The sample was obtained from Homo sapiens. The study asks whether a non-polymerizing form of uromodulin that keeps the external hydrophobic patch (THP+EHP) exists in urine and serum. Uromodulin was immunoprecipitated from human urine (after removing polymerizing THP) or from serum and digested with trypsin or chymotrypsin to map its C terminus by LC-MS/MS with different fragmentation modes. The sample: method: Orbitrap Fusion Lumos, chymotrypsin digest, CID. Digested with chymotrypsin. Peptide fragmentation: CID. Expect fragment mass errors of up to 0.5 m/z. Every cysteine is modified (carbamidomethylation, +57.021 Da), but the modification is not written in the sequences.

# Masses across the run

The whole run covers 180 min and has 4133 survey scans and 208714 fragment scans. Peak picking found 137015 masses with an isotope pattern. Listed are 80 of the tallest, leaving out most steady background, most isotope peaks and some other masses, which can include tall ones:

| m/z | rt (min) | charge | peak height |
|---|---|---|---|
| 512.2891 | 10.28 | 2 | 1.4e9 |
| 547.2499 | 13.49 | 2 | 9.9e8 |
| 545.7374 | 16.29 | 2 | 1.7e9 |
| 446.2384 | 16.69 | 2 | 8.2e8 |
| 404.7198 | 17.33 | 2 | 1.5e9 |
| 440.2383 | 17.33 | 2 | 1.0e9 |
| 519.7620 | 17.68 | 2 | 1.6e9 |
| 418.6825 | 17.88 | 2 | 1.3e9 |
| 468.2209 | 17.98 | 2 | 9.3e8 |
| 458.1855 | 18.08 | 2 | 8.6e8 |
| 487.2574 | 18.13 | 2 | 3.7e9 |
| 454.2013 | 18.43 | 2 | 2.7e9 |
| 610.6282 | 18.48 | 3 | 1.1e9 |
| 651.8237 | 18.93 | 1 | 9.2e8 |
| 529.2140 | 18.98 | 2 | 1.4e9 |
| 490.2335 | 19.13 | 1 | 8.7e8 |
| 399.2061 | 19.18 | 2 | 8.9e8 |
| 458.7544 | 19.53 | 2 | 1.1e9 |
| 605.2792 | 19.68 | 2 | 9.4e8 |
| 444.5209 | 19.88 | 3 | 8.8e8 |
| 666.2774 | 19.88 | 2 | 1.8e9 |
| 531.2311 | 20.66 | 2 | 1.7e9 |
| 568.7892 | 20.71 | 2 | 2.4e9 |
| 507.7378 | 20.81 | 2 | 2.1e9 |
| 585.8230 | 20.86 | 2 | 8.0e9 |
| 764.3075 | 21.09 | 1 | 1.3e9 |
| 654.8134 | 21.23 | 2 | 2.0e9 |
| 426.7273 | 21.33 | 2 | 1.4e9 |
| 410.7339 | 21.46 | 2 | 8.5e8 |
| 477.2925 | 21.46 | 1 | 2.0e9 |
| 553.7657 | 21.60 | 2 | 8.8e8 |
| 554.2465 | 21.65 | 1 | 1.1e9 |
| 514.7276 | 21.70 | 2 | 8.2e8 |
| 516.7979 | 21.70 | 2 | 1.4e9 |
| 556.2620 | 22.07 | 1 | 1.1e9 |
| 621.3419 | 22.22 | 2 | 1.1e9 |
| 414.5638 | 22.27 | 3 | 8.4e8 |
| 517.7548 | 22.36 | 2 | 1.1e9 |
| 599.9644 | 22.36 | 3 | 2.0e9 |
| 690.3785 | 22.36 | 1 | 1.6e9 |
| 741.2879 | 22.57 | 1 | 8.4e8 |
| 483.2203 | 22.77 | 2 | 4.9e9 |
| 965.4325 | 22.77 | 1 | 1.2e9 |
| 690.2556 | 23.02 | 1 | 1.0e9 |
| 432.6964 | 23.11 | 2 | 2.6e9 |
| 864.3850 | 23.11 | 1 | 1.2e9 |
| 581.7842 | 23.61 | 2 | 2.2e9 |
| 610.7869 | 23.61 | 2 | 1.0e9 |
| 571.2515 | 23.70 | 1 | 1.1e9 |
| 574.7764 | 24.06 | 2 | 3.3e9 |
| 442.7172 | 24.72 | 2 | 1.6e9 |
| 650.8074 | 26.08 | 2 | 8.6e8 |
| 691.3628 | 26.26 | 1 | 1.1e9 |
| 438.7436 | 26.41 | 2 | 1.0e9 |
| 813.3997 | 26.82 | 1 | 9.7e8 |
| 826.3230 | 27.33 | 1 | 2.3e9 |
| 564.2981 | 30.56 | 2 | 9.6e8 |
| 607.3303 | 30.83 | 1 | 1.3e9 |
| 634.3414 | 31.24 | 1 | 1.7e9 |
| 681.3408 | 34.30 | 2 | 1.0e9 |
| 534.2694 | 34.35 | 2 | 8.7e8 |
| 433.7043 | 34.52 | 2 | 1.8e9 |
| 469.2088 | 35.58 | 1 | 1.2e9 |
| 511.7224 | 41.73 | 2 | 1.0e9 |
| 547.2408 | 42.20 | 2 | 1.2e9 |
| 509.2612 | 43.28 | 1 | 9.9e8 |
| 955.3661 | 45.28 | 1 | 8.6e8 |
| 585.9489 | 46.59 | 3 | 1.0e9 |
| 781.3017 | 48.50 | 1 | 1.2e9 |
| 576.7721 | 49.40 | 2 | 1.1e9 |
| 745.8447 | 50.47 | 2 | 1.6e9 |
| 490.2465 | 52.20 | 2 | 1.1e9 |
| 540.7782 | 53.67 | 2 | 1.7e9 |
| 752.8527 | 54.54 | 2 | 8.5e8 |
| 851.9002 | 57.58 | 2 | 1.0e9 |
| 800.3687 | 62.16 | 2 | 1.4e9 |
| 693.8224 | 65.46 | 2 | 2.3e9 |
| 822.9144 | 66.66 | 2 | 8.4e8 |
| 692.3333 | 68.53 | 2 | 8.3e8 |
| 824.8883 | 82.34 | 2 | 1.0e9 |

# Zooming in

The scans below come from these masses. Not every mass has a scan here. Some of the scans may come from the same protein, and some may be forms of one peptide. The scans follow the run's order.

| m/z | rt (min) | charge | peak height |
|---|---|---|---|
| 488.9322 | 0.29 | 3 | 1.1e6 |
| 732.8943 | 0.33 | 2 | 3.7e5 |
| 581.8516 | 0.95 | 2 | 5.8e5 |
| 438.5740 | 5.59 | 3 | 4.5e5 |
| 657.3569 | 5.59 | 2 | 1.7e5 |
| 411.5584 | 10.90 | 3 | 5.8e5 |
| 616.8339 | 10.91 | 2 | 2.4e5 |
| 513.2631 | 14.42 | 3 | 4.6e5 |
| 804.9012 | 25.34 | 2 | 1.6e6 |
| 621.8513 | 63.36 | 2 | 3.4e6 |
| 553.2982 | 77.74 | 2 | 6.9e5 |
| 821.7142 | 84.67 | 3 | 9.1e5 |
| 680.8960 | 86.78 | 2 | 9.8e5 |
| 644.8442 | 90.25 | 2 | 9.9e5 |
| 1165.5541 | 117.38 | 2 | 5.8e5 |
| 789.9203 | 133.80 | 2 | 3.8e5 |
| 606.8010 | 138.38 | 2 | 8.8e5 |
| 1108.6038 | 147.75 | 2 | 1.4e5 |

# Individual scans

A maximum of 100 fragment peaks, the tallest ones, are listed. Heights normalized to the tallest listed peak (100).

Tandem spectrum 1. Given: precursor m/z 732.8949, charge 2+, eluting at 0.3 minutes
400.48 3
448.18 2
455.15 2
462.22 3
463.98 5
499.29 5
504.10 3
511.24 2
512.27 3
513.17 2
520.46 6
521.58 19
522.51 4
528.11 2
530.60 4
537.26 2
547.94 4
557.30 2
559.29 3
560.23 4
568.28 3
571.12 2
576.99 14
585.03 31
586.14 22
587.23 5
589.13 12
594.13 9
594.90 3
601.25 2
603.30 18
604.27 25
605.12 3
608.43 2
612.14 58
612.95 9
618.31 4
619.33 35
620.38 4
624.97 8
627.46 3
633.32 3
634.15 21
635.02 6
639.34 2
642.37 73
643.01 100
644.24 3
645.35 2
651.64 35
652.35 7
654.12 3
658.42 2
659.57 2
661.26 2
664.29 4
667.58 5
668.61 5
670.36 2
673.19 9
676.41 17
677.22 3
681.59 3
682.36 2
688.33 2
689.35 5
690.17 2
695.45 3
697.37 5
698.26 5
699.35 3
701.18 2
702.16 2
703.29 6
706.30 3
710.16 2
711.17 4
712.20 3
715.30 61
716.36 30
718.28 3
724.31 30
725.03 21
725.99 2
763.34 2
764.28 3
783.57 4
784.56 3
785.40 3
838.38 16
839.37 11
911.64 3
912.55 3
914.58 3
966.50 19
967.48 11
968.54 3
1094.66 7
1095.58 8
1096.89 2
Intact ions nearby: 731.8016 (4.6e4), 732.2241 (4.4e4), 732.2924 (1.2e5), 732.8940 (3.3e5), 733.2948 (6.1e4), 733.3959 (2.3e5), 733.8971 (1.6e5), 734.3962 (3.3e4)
Fragment ions: y6 = 838.38; y7 +K = 966.50; y8 +K = 1094.66; y9++ +K = 612.14; y10++ +E = 676.41; b4 = 499.29; b5 +K = 627.46; b6 +R = 783.57; b7 +Q = 911.64; b9++ +QE = 585.03; b10++ +D = 642.37; y5-H2O = 664.29; y6 iso1 = 839.37; y7 iso1 = 967.48
Sequences that fit:
- IEKKKRQQEDY (high, 99%)
Source protein: Retinoic acid receptor responder protein 1 (RARRES1, P49788)

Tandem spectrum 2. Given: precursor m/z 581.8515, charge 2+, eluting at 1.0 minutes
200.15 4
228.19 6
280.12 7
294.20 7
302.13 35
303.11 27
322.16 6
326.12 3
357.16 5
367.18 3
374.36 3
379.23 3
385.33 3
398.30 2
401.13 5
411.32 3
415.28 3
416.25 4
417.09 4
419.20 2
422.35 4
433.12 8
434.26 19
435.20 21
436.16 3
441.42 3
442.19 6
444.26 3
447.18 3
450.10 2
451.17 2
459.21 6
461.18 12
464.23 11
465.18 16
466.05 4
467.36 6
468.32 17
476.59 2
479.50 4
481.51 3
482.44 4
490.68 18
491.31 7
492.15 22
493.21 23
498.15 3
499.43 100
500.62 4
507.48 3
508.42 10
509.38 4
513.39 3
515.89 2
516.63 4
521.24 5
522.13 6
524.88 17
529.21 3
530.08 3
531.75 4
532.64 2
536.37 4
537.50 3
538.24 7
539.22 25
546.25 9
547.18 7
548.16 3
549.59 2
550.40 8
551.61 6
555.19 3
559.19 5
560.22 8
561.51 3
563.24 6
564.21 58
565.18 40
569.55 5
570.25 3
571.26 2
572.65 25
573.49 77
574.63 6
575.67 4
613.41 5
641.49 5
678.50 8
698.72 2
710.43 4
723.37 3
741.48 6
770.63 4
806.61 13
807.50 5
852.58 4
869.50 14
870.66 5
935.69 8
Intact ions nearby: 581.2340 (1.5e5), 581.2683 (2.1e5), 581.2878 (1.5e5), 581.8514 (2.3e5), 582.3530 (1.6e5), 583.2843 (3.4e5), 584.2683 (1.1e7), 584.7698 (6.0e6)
Fragment ions: y2 +KF = 294.20; y3 +K = 422.35; y4 +Q = 550.40; y5 +K = 678.50; y6 +K = 806.61; y7 +E = 935.69; y8++ +L = 524.88; b2 +NL = 228.19; b3 +E = 357.16; b5 +KK = 613.41; b6 +Q = 741.48; b7 +K = 869.50; b8++ +K = 499.43; b4-H2O = 467.36; b7-NH3 = 852.58; a2 = 200.15; b4-NH3 or y7++ = 468.32; parent-H2O++ = 572.65; y6 iso1 = 807.50; b7 iso1 = 870.66
Sequences that fit:
- NLEKKQKKF (high, 99%)
Source protein: Myosin-9 (MYH9, P35579) (or a close relative)

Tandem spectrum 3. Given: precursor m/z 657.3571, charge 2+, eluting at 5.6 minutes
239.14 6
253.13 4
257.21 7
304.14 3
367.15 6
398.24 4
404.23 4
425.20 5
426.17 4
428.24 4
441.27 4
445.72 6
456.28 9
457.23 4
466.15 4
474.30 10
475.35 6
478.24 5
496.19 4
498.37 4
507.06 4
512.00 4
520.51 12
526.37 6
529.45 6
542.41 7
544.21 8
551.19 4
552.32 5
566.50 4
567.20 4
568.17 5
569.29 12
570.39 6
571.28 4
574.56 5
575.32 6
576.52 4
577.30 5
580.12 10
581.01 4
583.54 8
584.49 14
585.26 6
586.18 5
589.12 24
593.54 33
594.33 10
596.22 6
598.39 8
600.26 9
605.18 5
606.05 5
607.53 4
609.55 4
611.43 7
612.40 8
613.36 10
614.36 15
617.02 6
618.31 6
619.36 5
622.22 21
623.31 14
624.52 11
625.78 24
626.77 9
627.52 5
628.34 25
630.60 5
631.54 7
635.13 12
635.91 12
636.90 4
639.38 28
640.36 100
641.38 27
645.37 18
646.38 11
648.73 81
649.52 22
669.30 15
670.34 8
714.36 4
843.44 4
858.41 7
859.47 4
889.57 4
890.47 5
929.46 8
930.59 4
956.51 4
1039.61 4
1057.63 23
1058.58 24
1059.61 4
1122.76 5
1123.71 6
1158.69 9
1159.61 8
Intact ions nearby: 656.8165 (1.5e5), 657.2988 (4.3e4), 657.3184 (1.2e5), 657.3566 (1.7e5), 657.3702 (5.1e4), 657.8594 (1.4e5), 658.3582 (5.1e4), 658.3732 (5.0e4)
Fragment ions: y4 = 456.28; y6 +EE = 714.36; y7 +E = 843.44; y8 +L = 956.51; y10++ +KT = 593.54; b5 = 600.26; b7 +EE = 858.41; b8 +A = 929.46; b10 +KT = 1158.69; y5-H2O = 567.20; b9 or y9 = 1057.63; parent-H2O++ = 648.73; b7 iso1 = 859.47; b8 iso1 = 930.59; b10 iso1 = 1159.61
Sequences that fit:
- KKTLEEEAKTH (high, 99%)
Source protein: Myosin-9 (MYH9, P35579)

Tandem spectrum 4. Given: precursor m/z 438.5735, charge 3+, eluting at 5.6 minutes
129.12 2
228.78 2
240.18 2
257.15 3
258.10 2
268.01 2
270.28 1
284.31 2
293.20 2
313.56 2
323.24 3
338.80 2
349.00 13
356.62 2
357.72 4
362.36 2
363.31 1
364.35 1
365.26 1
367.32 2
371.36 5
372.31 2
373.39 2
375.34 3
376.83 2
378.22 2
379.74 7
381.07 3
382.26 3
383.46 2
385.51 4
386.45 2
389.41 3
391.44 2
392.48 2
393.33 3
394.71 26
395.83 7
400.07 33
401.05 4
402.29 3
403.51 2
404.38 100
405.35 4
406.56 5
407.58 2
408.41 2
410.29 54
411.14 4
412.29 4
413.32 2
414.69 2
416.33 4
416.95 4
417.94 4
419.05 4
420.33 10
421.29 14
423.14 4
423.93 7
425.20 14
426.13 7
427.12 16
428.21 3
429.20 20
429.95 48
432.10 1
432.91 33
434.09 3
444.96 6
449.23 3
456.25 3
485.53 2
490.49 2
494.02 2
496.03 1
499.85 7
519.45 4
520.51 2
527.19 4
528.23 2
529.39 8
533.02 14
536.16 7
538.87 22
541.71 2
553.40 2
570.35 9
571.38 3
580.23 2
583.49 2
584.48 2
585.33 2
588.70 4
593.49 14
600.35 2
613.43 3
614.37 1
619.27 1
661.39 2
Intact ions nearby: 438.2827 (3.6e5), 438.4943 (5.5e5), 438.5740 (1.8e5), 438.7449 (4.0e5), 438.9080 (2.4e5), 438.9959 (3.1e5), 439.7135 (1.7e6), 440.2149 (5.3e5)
Fragment ions: y10++ = 593.49; b7++ = 429.95; parent-H2O+++ = 432.91
Sequences that fit:
- KKTLEEEAKTH (high, 99%)
Source protein: Myosin-9 (MYH9, P35579)

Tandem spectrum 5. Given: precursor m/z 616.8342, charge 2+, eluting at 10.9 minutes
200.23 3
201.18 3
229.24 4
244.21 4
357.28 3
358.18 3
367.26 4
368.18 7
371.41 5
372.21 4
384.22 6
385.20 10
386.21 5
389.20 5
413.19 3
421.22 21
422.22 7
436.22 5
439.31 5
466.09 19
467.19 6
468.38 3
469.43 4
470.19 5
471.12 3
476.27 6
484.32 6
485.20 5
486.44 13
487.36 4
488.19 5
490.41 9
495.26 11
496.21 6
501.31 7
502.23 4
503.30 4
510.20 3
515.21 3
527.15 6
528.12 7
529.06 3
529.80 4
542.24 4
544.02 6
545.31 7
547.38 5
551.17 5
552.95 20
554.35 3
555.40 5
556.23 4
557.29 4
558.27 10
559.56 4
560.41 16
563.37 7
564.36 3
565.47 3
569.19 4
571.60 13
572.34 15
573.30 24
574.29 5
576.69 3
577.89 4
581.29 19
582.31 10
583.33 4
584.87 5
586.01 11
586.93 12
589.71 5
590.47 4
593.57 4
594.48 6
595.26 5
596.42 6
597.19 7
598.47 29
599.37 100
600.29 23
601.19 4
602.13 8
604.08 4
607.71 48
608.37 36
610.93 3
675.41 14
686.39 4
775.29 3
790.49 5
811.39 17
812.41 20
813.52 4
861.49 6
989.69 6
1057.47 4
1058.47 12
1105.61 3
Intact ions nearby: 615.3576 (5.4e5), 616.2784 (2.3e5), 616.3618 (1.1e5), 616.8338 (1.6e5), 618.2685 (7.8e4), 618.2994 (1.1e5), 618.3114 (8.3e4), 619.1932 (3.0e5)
Fragment ions: y3 +TRL = 389.20; y4 +S = 476.27; y5 +A = 547.38; y6 +K = 675.41; y7 +D = 790.49; y8 +A = 861.49; y9 +Q = 989.69; y9++ = 495.26; y10++ +D = 552.95; b2 +KD = 244.21; b5 +QAD = 558.27; b6 +K = 686.39; y9-H2O++ = 486.44; parent-H2O++ = 607.71
Sequences that fit:
- KDQADKASTRL (high, 99%)
Source protein: Myosin-9 (MYH9, P35579)

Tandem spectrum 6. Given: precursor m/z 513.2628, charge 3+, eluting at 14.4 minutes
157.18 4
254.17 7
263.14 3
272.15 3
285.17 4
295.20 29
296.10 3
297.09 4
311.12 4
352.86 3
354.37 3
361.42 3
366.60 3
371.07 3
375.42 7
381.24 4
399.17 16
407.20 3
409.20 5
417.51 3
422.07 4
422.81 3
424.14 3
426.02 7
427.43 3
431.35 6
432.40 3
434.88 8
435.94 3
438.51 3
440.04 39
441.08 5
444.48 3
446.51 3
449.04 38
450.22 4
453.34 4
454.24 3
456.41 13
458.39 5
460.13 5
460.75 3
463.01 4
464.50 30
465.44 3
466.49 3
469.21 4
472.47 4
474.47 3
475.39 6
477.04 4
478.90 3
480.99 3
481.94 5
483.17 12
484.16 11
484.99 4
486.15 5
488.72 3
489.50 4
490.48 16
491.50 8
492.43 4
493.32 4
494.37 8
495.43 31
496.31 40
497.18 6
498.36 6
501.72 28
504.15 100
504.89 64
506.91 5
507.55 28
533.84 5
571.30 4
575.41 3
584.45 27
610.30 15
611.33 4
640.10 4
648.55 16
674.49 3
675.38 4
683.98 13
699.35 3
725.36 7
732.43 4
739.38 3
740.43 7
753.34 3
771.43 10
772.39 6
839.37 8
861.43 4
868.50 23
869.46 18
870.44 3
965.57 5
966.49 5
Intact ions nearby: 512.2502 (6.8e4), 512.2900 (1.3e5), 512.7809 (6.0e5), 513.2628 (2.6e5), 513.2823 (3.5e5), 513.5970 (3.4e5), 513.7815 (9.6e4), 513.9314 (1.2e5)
Fragment ions: y3 +SRF = 409.20; y4 +S = 496.31; y5 +N = 610.30; y6 +D = 725.36; y7 +N = 839.37; y10++ +TVK = 584.45; y11++ +K = 648.55; y12++ +A = 683.98; b6 = 571.30; b7 +K = 699.35; parent-H2O+++ = 507.55; y4 iso1 = 497.18; y5 iso1 = 611.33
Sequences that fit:
- GNAKTVKNDNSSRF (high, 99%)
Source protein: Myosin-9 (MYH9, P35579) (or a close relative)

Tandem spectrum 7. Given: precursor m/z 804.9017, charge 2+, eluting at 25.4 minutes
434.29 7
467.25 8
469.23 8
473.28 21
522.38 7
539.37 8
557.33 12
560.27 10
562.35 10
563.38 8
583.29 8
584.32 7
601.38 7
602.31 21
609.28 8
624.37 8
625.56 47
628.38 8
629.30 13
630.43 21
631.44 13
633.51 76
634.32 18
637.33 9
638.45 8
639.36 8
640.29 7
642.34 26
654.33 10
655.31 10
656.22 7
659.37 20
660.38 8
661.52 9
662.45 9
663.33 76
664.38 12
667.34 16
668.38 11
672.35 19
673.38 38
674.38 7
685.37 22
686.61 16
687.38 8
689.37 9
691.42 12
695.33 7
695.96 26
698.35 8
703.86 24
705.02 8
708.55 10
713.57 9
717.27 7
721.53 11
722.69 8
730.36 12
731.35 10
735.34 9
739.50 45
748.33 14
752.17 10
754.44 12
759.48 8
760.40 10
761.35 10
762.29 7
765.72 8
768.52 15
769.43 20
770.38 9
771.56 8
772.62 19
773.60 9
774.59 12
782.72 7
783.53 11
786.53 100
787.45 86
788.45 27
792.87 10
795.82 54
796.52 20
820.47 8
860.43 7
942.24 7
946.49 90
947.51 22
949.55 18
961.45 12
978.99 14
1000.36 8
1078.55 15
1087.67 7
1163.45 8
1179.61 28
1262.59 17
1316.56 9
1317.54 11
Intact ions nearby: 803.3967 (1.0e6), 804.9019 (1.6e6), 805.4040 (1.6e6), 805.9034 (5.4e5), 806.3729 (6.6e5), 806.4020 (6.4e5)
Fragment ions: y4 = 434.29; y5 +K = 562.35; y6 +E = 691.42; y7 +E = 820.47; y8 +E = 949.55; y9 +E = 1078.55; y10 +T = 1179.61; y12++ +NL = 703.86; y13++ +T = 754.44; b11 = 1262.59; b13++ +KS = 739.50; y6-H2O = 673.38; b6-H2O = 642.34; parent-H2O++ = 795.82
Sequences that fit:
- TTNLTEEEEKSKSL (high, 99%)
Source protein: Myosin-9 (MYH9, P35579)

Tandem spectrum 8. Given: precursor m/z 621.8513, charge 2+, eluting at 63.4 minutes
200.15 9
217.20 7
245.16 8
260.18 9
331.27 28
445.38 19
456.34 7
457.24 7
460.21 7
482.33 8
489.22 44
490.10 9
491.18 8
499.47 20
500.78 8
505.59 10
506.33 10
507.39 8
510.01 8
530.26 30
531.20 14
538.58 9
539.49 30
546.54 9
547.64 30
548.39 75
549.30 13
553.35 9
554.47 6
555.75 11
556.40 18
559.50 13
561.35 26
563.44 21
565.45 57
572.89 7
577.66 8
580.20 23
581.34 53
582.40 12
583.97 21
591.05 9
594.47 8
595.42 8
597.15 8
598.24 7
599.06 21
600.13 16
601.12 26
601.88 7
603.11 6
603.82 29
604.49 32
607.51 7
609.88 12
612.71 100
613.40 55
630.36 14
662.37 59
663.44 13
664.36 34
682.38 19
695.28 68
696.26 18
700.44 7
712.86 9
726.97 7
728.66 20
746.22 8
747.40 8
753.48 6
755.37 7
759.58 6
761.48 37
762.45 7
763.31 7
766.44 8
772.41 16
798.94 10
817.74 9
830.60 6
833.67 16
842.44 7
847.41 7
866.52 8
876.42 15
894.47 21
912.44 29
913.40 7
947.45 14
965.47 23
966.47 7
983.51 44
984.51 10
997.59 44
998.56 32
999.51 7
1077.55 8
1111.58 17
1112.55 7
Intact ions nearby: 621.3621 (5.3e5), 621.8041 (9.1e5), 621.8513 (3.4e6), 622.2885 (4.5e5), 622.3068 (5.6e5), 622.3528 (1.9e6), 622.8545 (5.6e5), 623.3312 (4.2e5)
Fragment ions: y2 +KL = 260.18; y3 +A = 331.27; y4 +E = 460.21; y5 +T = 561.35; y6 +T = 662.37; y7 +V = 761.48; y8++ +K = 445.38; y9++ +E = 510.01; b4 = 482.33; b5 +V = 581.34; b6 +T = 682.38; b8 +TE = 912.44; b9 +A = 983.51; b10 +K = 1111.58; b6-H2O = 664.36; b7-NH3 = 766.44; b8-H2O = 894.47; b9-H2O = 965.47; a5 = 553.35; parent-H2O++ = 612.71; b5 iso1 = 582.40; y6 iso1 = 663.44; y7 iso1 = 762.45; b8 iso1 = 913.40; b9 iso1 = 984.51; b10 iso1 = 1112.55
Sequences that fit:
- [-17.0265]-QLEKVTTEAKL (high, 99%)
Source protein: Myosin-9 (MYH9, P35579)

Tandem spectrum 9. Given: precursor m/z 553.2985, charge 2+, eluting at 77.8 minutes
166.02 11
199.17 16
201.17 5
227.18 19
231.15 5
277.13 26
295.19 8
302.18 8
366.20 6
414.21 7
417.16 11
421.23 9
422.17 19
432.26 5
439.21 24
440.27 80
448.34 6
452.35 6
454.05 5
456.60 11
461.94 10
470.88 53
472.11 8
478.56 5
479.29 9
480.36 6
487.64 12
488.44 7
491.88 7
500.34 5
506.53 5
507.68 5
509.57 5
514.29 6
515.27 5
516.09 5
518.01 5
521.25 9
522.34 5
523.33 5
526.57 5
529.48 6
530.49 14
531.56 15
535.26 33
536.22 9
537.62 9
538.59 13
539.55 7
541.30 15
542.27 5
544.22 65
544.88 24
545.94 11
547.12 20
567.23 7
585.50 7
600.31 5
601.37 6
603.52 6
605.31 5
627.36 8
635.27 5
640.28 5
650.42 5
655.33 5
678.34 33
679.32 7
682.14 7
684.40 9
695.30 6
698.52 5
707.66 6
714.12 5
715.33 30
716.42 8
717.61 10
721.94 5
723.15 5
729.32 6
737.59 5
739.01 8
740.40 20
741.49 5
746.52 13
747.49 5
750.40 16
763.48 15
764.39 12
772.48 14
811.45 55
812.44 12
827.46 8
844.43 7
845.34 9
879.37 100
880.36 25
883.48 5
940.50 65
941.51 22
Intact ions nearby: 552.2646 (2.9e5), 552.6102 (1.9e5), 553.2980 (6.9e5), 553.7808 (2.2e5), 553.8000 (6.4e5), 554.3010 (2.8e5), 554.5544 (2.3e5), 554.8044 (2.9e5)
Fragment ions: y1 +F = 166.02; y2 +E = 295.19; y3 +A = 366.20; y4 +I = 479.29; y5 +R = 635.27; y6 +D = 750.40; y7 +E = 879.37; y7++ = 440.27; b2 +LL = 227.18; b5 +EDR = 627.36; b6 +I = 740.40; b7 +A = 811.45; b8 +E = 940.50; b8++ = 470.88; y2-H2O = 277.13; a2 = 199.17; parent-H2O++ = 544.22; b6 iso1 = 741.49; b7 iso1 = 812.44; y7 iso1 = 880.36; b8 iso1 = 941.51
Sequences that fit:
- LLEDRIAEF (high, 99%)
Source protein: Myosin-9 (MYH9, P35579) (or a close relative)

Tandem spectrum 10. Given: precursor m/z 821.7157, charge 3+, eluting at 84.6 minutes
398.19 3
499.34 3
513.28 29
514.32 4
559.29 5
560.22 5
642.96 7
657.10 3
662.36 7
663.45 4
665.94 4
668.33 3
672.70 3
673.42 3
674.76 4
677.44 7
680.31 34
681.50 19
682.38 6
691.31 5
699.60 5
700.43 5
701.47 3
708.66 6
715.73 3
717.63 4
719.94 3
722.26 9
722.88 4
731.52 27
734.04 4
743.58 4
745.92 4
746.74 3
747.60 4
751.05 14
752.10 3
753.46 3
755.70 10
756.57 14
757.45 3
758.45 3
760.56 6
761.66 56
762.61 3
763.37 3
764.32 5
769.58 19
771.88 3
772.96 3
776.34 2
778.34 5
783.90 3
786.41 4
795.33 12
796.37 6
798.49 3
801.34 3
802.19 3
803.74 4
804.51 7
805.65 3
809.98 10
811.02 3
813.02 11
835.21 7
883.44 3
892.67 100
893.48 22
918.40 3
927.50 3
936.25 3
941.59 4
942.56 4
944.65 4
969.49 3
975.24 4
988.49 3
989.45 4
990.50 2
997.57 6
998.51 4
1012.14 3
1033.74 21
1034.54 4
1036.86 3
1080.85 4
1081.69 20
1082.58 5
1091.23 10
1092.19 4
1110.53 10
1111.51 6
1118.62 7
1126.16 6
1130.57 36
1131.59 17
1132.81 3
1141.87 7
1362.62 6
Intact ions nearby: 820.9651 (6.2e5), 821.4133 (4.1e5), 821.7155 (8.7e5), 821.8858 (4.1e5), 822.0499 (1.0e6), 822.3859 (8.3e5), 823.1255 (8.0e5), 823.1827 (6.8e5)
Fragment ions: y3 +DTY = 398.19; y6 +PGQ = 680.31; y7 +D = 795.33; b7 = 753.46; b10 +DEL = 1110.53; b16++ = 892.67; b19++ +PGQ = 1033.74; b20++ +D = 1091.23; b14++ or b21+++ = 761.66; y6 iso1 = 681.50; y7 iso1 = 796.37
Sequences that fit:
- RLEAPDADELPKGEFDPGQDTY (high, 99%)
Source protein: Aconitate hydratase, mitochondrial (ACO2, Q99798)

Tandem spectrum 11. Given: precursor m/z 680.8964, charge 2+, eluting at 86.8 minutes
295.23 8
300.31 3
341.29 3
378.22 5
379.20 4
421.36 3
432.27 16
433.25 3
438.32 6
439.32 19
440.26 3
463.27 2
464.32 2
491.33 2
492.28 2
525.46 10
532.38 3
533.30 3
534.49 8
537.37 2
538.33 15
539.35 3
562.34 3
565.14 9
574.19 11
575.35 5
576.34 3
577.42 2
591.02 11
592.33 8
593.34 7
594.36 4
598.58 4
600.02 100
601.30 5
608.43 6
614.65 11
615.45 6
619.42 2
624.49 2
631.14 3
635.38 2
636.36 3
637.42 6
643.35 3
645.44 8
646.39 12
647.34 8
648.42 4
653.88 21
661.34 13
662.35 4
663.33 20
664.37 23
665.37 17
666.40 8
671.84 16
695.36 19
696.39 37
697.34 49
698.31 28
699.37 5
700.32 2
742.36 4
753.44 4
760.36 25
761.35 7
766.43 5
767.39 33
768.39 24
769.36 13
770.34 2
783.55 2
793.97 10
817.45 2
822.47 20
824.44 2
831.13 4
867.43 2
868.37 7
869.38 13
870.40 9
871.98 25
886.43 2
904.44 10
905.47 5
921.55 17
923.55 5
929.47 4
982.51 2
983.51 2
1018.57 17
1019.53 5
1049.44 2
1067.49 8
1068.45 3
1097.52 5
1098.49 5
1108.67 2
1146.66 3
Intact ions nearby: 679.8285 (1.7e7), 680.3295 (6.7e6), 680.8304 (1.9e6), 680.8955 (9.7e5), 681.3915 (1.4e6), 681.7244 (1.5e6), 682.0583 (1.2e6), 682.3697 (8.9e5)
Fragment ions: y4 = 438.32; y5 +V = 537.37; y6 +A = 608.43; y9 +TLV = 921.55; y10 +P = 1018.57; y11 +Q = 1146.66; b7 = 753.44; b8 +A = 824.44; b9 +V = 923.55; b11 +GK = 1108.67; y9-NH3 = 904.44; b6-H2O = 636.36; b6-NH3 = 637.42; parent-H2O++ = 671.84; y10 iso1 = 1019.53
Sequences that fit:
- TLQPTLVAVGKSF (fairly high, 90%)
Source protein: Intercellular adhesion molecule 2 (ICAM2, P13598)

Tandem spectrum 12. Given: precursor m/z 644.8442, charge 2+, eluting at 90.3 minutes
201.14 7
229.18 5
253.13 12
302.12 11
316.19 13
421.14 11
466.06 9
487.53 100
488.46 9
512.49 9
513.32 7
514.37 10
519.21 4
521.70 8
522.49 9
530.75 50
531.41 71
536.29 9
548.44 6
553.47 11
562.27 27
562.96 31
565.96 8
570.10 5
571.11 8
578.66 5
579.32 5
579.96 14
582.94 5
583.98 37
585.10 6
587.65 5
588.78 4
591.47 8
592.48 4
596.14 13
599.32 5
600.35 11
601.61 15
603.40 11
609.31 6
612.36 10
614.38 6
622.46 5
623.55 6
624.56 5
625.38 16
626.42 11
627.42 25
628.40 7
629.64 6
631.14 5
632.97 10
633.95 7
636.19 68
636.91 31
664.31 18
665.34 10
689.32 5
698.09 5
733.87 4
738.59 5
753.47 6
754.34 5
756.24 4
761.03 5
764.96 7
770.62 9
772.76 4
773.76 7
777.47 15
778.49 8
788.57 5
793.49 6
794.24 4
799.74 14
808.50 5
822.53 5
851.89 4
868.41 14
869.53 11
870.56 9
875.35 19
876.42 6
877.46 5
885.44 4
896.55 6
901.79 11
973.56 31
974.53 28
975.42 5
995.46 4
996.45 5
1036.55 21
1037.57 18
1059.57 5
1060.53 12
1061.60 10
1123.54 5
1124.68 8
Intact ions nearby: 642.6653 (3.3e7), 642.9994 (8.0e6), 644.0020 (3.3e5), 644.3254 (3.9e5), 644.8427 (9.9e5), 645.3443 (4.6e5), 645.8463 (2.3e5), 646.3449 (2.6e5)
Fragment ions: y2 +SF = 253.13; y4 +PA = 421.14; y5 +D = 536.29; y6 +K = 664.31; y7 +L = 777.47; y9 +PV = 973.56; y9++ = 487.53; y10 +S = 1060.53; y10++ = 530.75; b2 +DI = 229.18; b3 +S = 316.19; b6 +PVL = 625.38; b7 +K = 753.47; b8 +D = 868.41; b10 +PA = 1036.55; b11 +S = 1123.54; b11++ = 562.27; a2 = 201.14; parent-H2O++ = 636.19; y6 iso1 = 665.34; y7 iso1 = 778.49
Sequences that fit:
- DISPVLKDPASF (high, 99%)
Source protein: Adenine phosphoribosyltransferase (APRT, P07741)

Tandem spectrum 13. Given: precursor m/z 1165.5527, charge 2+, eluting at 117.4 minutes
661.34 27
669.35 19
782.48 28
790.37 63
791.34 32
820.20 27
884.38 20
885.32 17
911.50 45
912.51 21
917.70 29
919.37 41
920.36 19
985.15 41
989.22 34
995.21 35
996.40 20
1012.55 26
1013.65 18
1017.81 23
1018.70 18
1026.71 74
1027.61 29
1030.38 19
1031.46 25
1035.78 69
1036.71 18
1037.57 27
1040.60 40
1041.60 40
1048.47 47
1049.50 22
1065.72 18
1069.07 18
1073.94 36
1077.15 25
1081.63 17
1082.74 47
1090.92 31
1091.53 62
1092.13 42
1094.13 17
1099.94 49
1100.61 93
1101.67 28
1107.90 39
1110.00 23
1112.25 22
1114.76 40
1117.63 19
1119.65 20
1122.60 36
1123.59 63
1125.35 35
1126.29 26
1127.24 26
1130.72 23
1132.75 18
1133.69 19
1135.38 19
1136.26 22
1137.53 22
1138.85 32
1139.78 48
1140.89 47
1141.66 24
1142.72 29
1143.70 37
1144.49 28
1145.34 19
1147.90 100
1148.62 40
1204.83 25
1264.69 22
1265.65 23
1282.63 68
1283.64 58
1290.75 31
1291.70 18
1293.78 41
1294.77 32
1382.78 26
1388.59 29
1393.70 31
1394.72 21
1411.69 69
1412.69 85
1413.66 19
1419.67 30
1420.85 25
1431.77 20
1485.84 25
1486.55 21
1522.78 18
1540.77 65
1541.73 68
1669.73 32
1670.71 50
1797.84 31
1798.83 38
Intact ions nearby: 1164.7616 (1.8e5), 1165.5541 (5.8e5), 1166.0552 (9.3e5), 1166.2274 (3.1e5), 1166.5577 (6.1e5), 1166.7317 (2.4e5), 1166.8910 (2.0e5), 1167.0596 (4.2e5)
Fragment ions: y6 = 661.34; y7 +E = 790.37; y8 +E = 919.37; y9 +E = 1048.47; y11 +EL = 1290.75; y12 +E = 1419.67; y18++ = 1065.72; b6 = 669.35; b7 +L = 782.48; b8 +E = 911.50; b9 +E = 1040.60; b11 +EL = 1282.63; b12 +E = 1411.69; b13 +E = 1540.77; b14 +E = 1669.73; b15 +Q = 1797.84; b17++ +GN = 985.15; y9-NH3 = 1031.46; b11-H2O = 1264.69; b11-NH3 = 1265.65; b12-H2O = 1393.70; b13-H2O = 1522.78; a9 = 1012.55; y7 iso1 = 791.34; b8 iso1 = 912.51; y8 iso1 = 920.36; y9 iso1 = 1049.50; b11 iso1 = 1283.64; y11 iso1 = 1291.70; y12 iso1 = 1420.85; b13 iso1 = 1541.73; b15 iso1 = 1798.83
Sequences that fit:
- EARIAQLEEELEEEQGNTEL (high, 99%)
Source protein: Myosin-9 (MYH9, P35579)

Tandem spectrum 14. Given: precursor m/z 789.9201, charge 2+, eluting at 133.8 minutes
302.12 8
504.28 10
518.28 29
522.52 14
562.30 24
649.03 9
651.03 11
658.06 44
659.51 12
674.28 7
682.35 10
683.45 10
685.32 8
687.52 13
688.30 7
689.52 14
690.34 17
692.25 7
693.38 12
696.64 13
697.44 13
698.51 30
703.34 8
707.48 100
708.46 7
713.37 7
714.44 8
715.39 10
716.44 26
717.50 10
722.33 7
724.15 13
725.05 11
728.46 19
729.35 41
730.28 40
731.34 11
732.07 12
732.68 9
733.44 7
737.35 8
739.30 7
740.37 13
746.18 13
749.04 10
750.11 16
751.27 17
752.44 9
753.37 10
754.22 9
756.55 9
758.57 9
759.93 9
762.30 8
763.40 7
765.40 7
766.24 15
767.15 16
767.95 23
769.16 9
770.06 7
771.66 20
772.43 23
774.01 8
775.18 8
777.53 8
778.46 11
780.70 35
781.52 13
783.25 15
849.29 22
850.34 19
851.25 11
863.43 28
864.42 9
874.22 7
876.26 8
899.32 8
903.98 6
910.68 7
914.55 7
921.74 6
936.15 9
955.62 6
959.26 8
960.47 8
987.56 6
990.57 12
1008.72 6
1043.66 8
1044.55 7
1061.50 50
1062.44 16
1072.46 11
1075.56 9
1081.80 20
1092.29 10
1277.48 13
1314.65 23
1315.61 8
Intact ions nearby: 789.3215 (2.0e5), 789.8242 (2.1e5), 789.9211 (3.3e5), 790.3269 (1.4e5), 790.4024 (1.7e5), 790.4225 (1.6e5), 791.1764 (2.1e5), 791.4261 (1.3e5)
Fragment ions: y5 = 518.28; y10 = 1075.56; b4 = 504.28; b8 = 960.47; b9 +T = 1061.50; b12 +PGV = 1314.65; b12++ = 658.06; b13++ +V = 707.48; b9-H2O = 1043.66; b6 or y7 = 716.44; y8 or b7 = 863.43; parent-H2O++ = 780.70; b9 iso1 = 1062.44; b12 iso1 = 1315.61
Sequences that fit:
- IRSFPDFPTPGVVF (high, 99%)
Source protein: Adenine phosphoribosyltransferase (APRT, P07741)

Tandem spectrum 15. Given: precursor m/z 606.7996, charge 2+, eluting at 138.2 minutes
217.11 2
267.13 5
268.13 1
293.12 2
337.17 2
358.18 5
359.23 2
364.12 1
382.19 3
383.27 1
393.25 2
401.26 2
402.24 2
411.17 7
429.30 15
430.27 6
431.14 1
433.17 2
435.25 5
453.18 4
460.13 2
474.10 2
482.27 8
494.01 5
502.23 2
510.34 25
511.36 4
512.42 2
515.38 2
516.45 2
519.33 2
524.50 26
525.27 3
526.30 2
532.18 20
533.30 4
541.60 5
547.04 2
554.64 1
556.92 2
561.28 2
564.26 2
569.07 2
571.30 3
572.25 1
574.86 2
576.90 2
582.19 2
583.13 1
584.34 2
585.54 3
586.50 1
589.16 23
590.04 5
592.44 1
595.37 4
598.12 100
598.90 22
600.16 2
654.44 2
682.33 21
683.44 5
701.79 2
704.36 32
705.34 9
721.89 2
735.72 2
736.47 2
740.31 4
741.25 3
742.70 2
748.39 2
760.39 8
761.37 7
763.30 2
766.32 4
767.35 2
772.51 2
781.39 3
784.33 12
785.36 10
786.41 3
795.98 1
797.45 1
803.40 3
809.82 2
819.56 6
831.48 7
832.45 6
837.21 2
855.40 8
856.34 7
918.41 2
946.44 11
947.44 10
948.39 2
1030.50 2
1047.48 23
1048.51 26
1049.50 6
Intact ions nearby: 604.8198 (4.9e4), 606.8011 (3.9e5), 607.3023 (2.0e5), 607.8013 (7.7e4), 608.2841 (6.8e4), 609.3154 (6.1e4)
Fragment ions: y2 +TF = 267.13; y3 +D = 382.19; y4 +A = 453.18; y5 +F = 600.16; y7 +PS = 784.33; y8 +A = 855.40; b3 +FPI = 358.18; b4 +A = 429.30; b7 +PSF = 760.39; b8 +A = 831.48; b9 +D = 946.44; b10 +T = 1047.48; y4-H2O = 435.25; y5-H2O = 582.19; y7-H2O = 766.32; b4-H2O = 411.17; b6-H2O = 595.37; a8 = 803.40; parent-H2O++ = 598.12; b3 iso1 = 359.23; b4 iso1 = 430.27; y7-H2O iso1 = 767.35
Sequences that fit:
- FPIAPSFADTF (high, 99%)

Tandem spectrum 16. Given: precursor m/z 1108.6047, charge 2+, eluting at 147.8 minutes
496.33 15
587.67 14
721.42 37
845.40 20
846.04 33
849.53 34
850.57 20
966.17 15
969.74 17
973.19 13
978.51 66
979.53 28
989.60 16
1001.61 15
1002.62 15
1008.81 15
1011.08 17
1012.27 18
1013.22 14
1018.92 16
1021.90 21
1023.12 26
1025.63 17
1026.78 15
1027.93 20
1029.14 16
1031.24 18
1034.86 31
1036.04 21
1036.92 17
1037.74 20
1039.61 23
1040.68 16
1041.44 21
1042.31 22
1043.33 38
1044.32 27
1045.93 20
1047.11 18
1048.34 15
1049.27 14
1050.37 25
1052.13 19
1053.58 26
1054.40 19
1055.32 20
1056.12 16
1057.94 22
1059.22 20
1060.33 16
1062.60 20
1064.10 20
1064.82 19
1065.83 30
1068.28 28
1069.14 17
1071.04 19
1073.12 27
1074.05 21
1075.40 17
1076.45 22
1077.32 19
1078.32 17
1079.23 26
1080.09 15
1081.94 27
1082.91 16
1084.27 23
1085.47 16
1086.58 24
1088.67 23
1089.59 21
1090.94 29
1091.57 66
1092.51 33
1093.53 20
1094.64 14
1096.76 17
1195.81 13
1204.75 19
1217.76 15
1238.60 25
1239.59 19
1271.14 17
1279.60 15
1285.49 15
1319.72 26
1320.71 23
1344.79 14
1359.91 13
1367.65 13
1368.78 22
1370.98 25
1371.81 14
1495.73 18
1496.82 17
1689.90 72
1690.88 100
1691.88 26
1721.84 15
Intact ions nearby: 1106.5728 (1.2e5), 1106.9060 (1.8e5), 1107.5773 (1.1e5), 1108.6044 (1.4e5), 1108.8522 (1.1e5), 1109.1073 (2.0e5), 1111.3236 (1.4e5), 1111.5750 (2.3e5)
Fragment ions: y5 = 496.33; y8 +PAG = 721.42; y9 +K = 849.53; y10 +E = 978.51; y11 +I = 1091.57; y12 +L = 1204.75; y13 +D = 1319.72; y16 +PCI = 1689.90; y16++ = 845.40; y18++ +LQ = 966.17; b11 = 1238.60; b12 +E = 1367.65; b13 +K = 1495.73; b20++ = 1043.33; y9 iso1 = 850.57; y10 iso1 = 979.53; y11 iso1 = 1092.51; b11 iso1 = 1239.59; y13 iso1 = 1320.71; b13 iso1 = 1496.82
Sequences that fit:
- GLDLQPCIDLIEKPAGPPGIL (high, 99%)
Source protein: Myosin-9 (MYH9, P35579)

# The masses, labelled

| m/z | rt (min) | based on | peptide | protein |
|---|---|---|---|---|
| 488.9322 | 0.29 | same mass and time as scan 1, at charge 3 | IEKKKRQQEDY | RARRES1 |
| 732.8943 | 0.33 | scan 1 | IEKKKRQQEDY | RARRES1 |
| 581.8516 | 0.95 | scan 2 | NLEKKQKKF | MYH9 (or a close relative) |
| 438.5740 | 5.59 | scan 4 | KKTLEEEAKTH | MYH9 |
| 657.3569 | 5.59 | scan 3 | KKTLEEEAKTH | MYH9 |
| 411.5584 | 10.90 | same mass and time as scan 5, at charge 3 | KDQADKASTRL | MYH9 |
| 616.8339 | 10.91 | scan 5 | KDQADKASTRL | MYH9 |
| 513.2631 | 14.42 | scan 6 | GNAKTVKNDNSSRF | MYH9 (or a close relative) |
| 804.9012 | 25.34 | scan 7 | TTNLTEEEEKSKSL | MYH9 |
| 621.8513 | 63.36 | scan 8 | [-17.0265]-QLEKVTTEAKL | MYH9 |
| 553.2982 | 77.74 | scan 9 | LLEDRIAEF | MYH9 (or a close relative) |
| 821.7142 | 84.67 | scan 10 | RLEAPDADELPKGEFDPGQDTY | ACO2 |
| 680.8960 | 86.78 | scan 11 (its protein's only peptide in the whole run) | TLQPTLVAVGKSF | ICAM2 (rests on one peptide) |
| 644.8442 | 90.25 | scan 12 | DISPVLKDPASF | APRT |
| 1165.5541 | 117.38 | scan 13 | EARIAQLEEELEEEQGNTEL | MYH9 |
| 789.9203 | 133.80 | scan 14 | IRSFPDFPTPGVVF | APRT |
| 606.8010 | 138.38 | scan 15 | FPIAPSFADTF | - |
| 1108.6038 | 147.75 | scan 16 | GLDLQPCIDLIEKPAGPPGIL | MYH9 |

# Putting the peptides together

- Scans 2, 3, 4, 5, 6, 7, 8, 9, 13 and 16: 9 peptides of Myosin-9 (MYH9, P35579). These scans cover residues 222-235, 505-525, 963-973, 996-1018, 1173-1183, 1438-1446, 1728-1747 and 1862-1872 of its 1960 residues. 3 of the peptides could also come from a close relative.
- Scans 12 and 14: 2 peptides of Adenine phosphoribosyltransferase (APRT, P07741). These scans cover residues 13-26 and 28-39 of its 180 residues.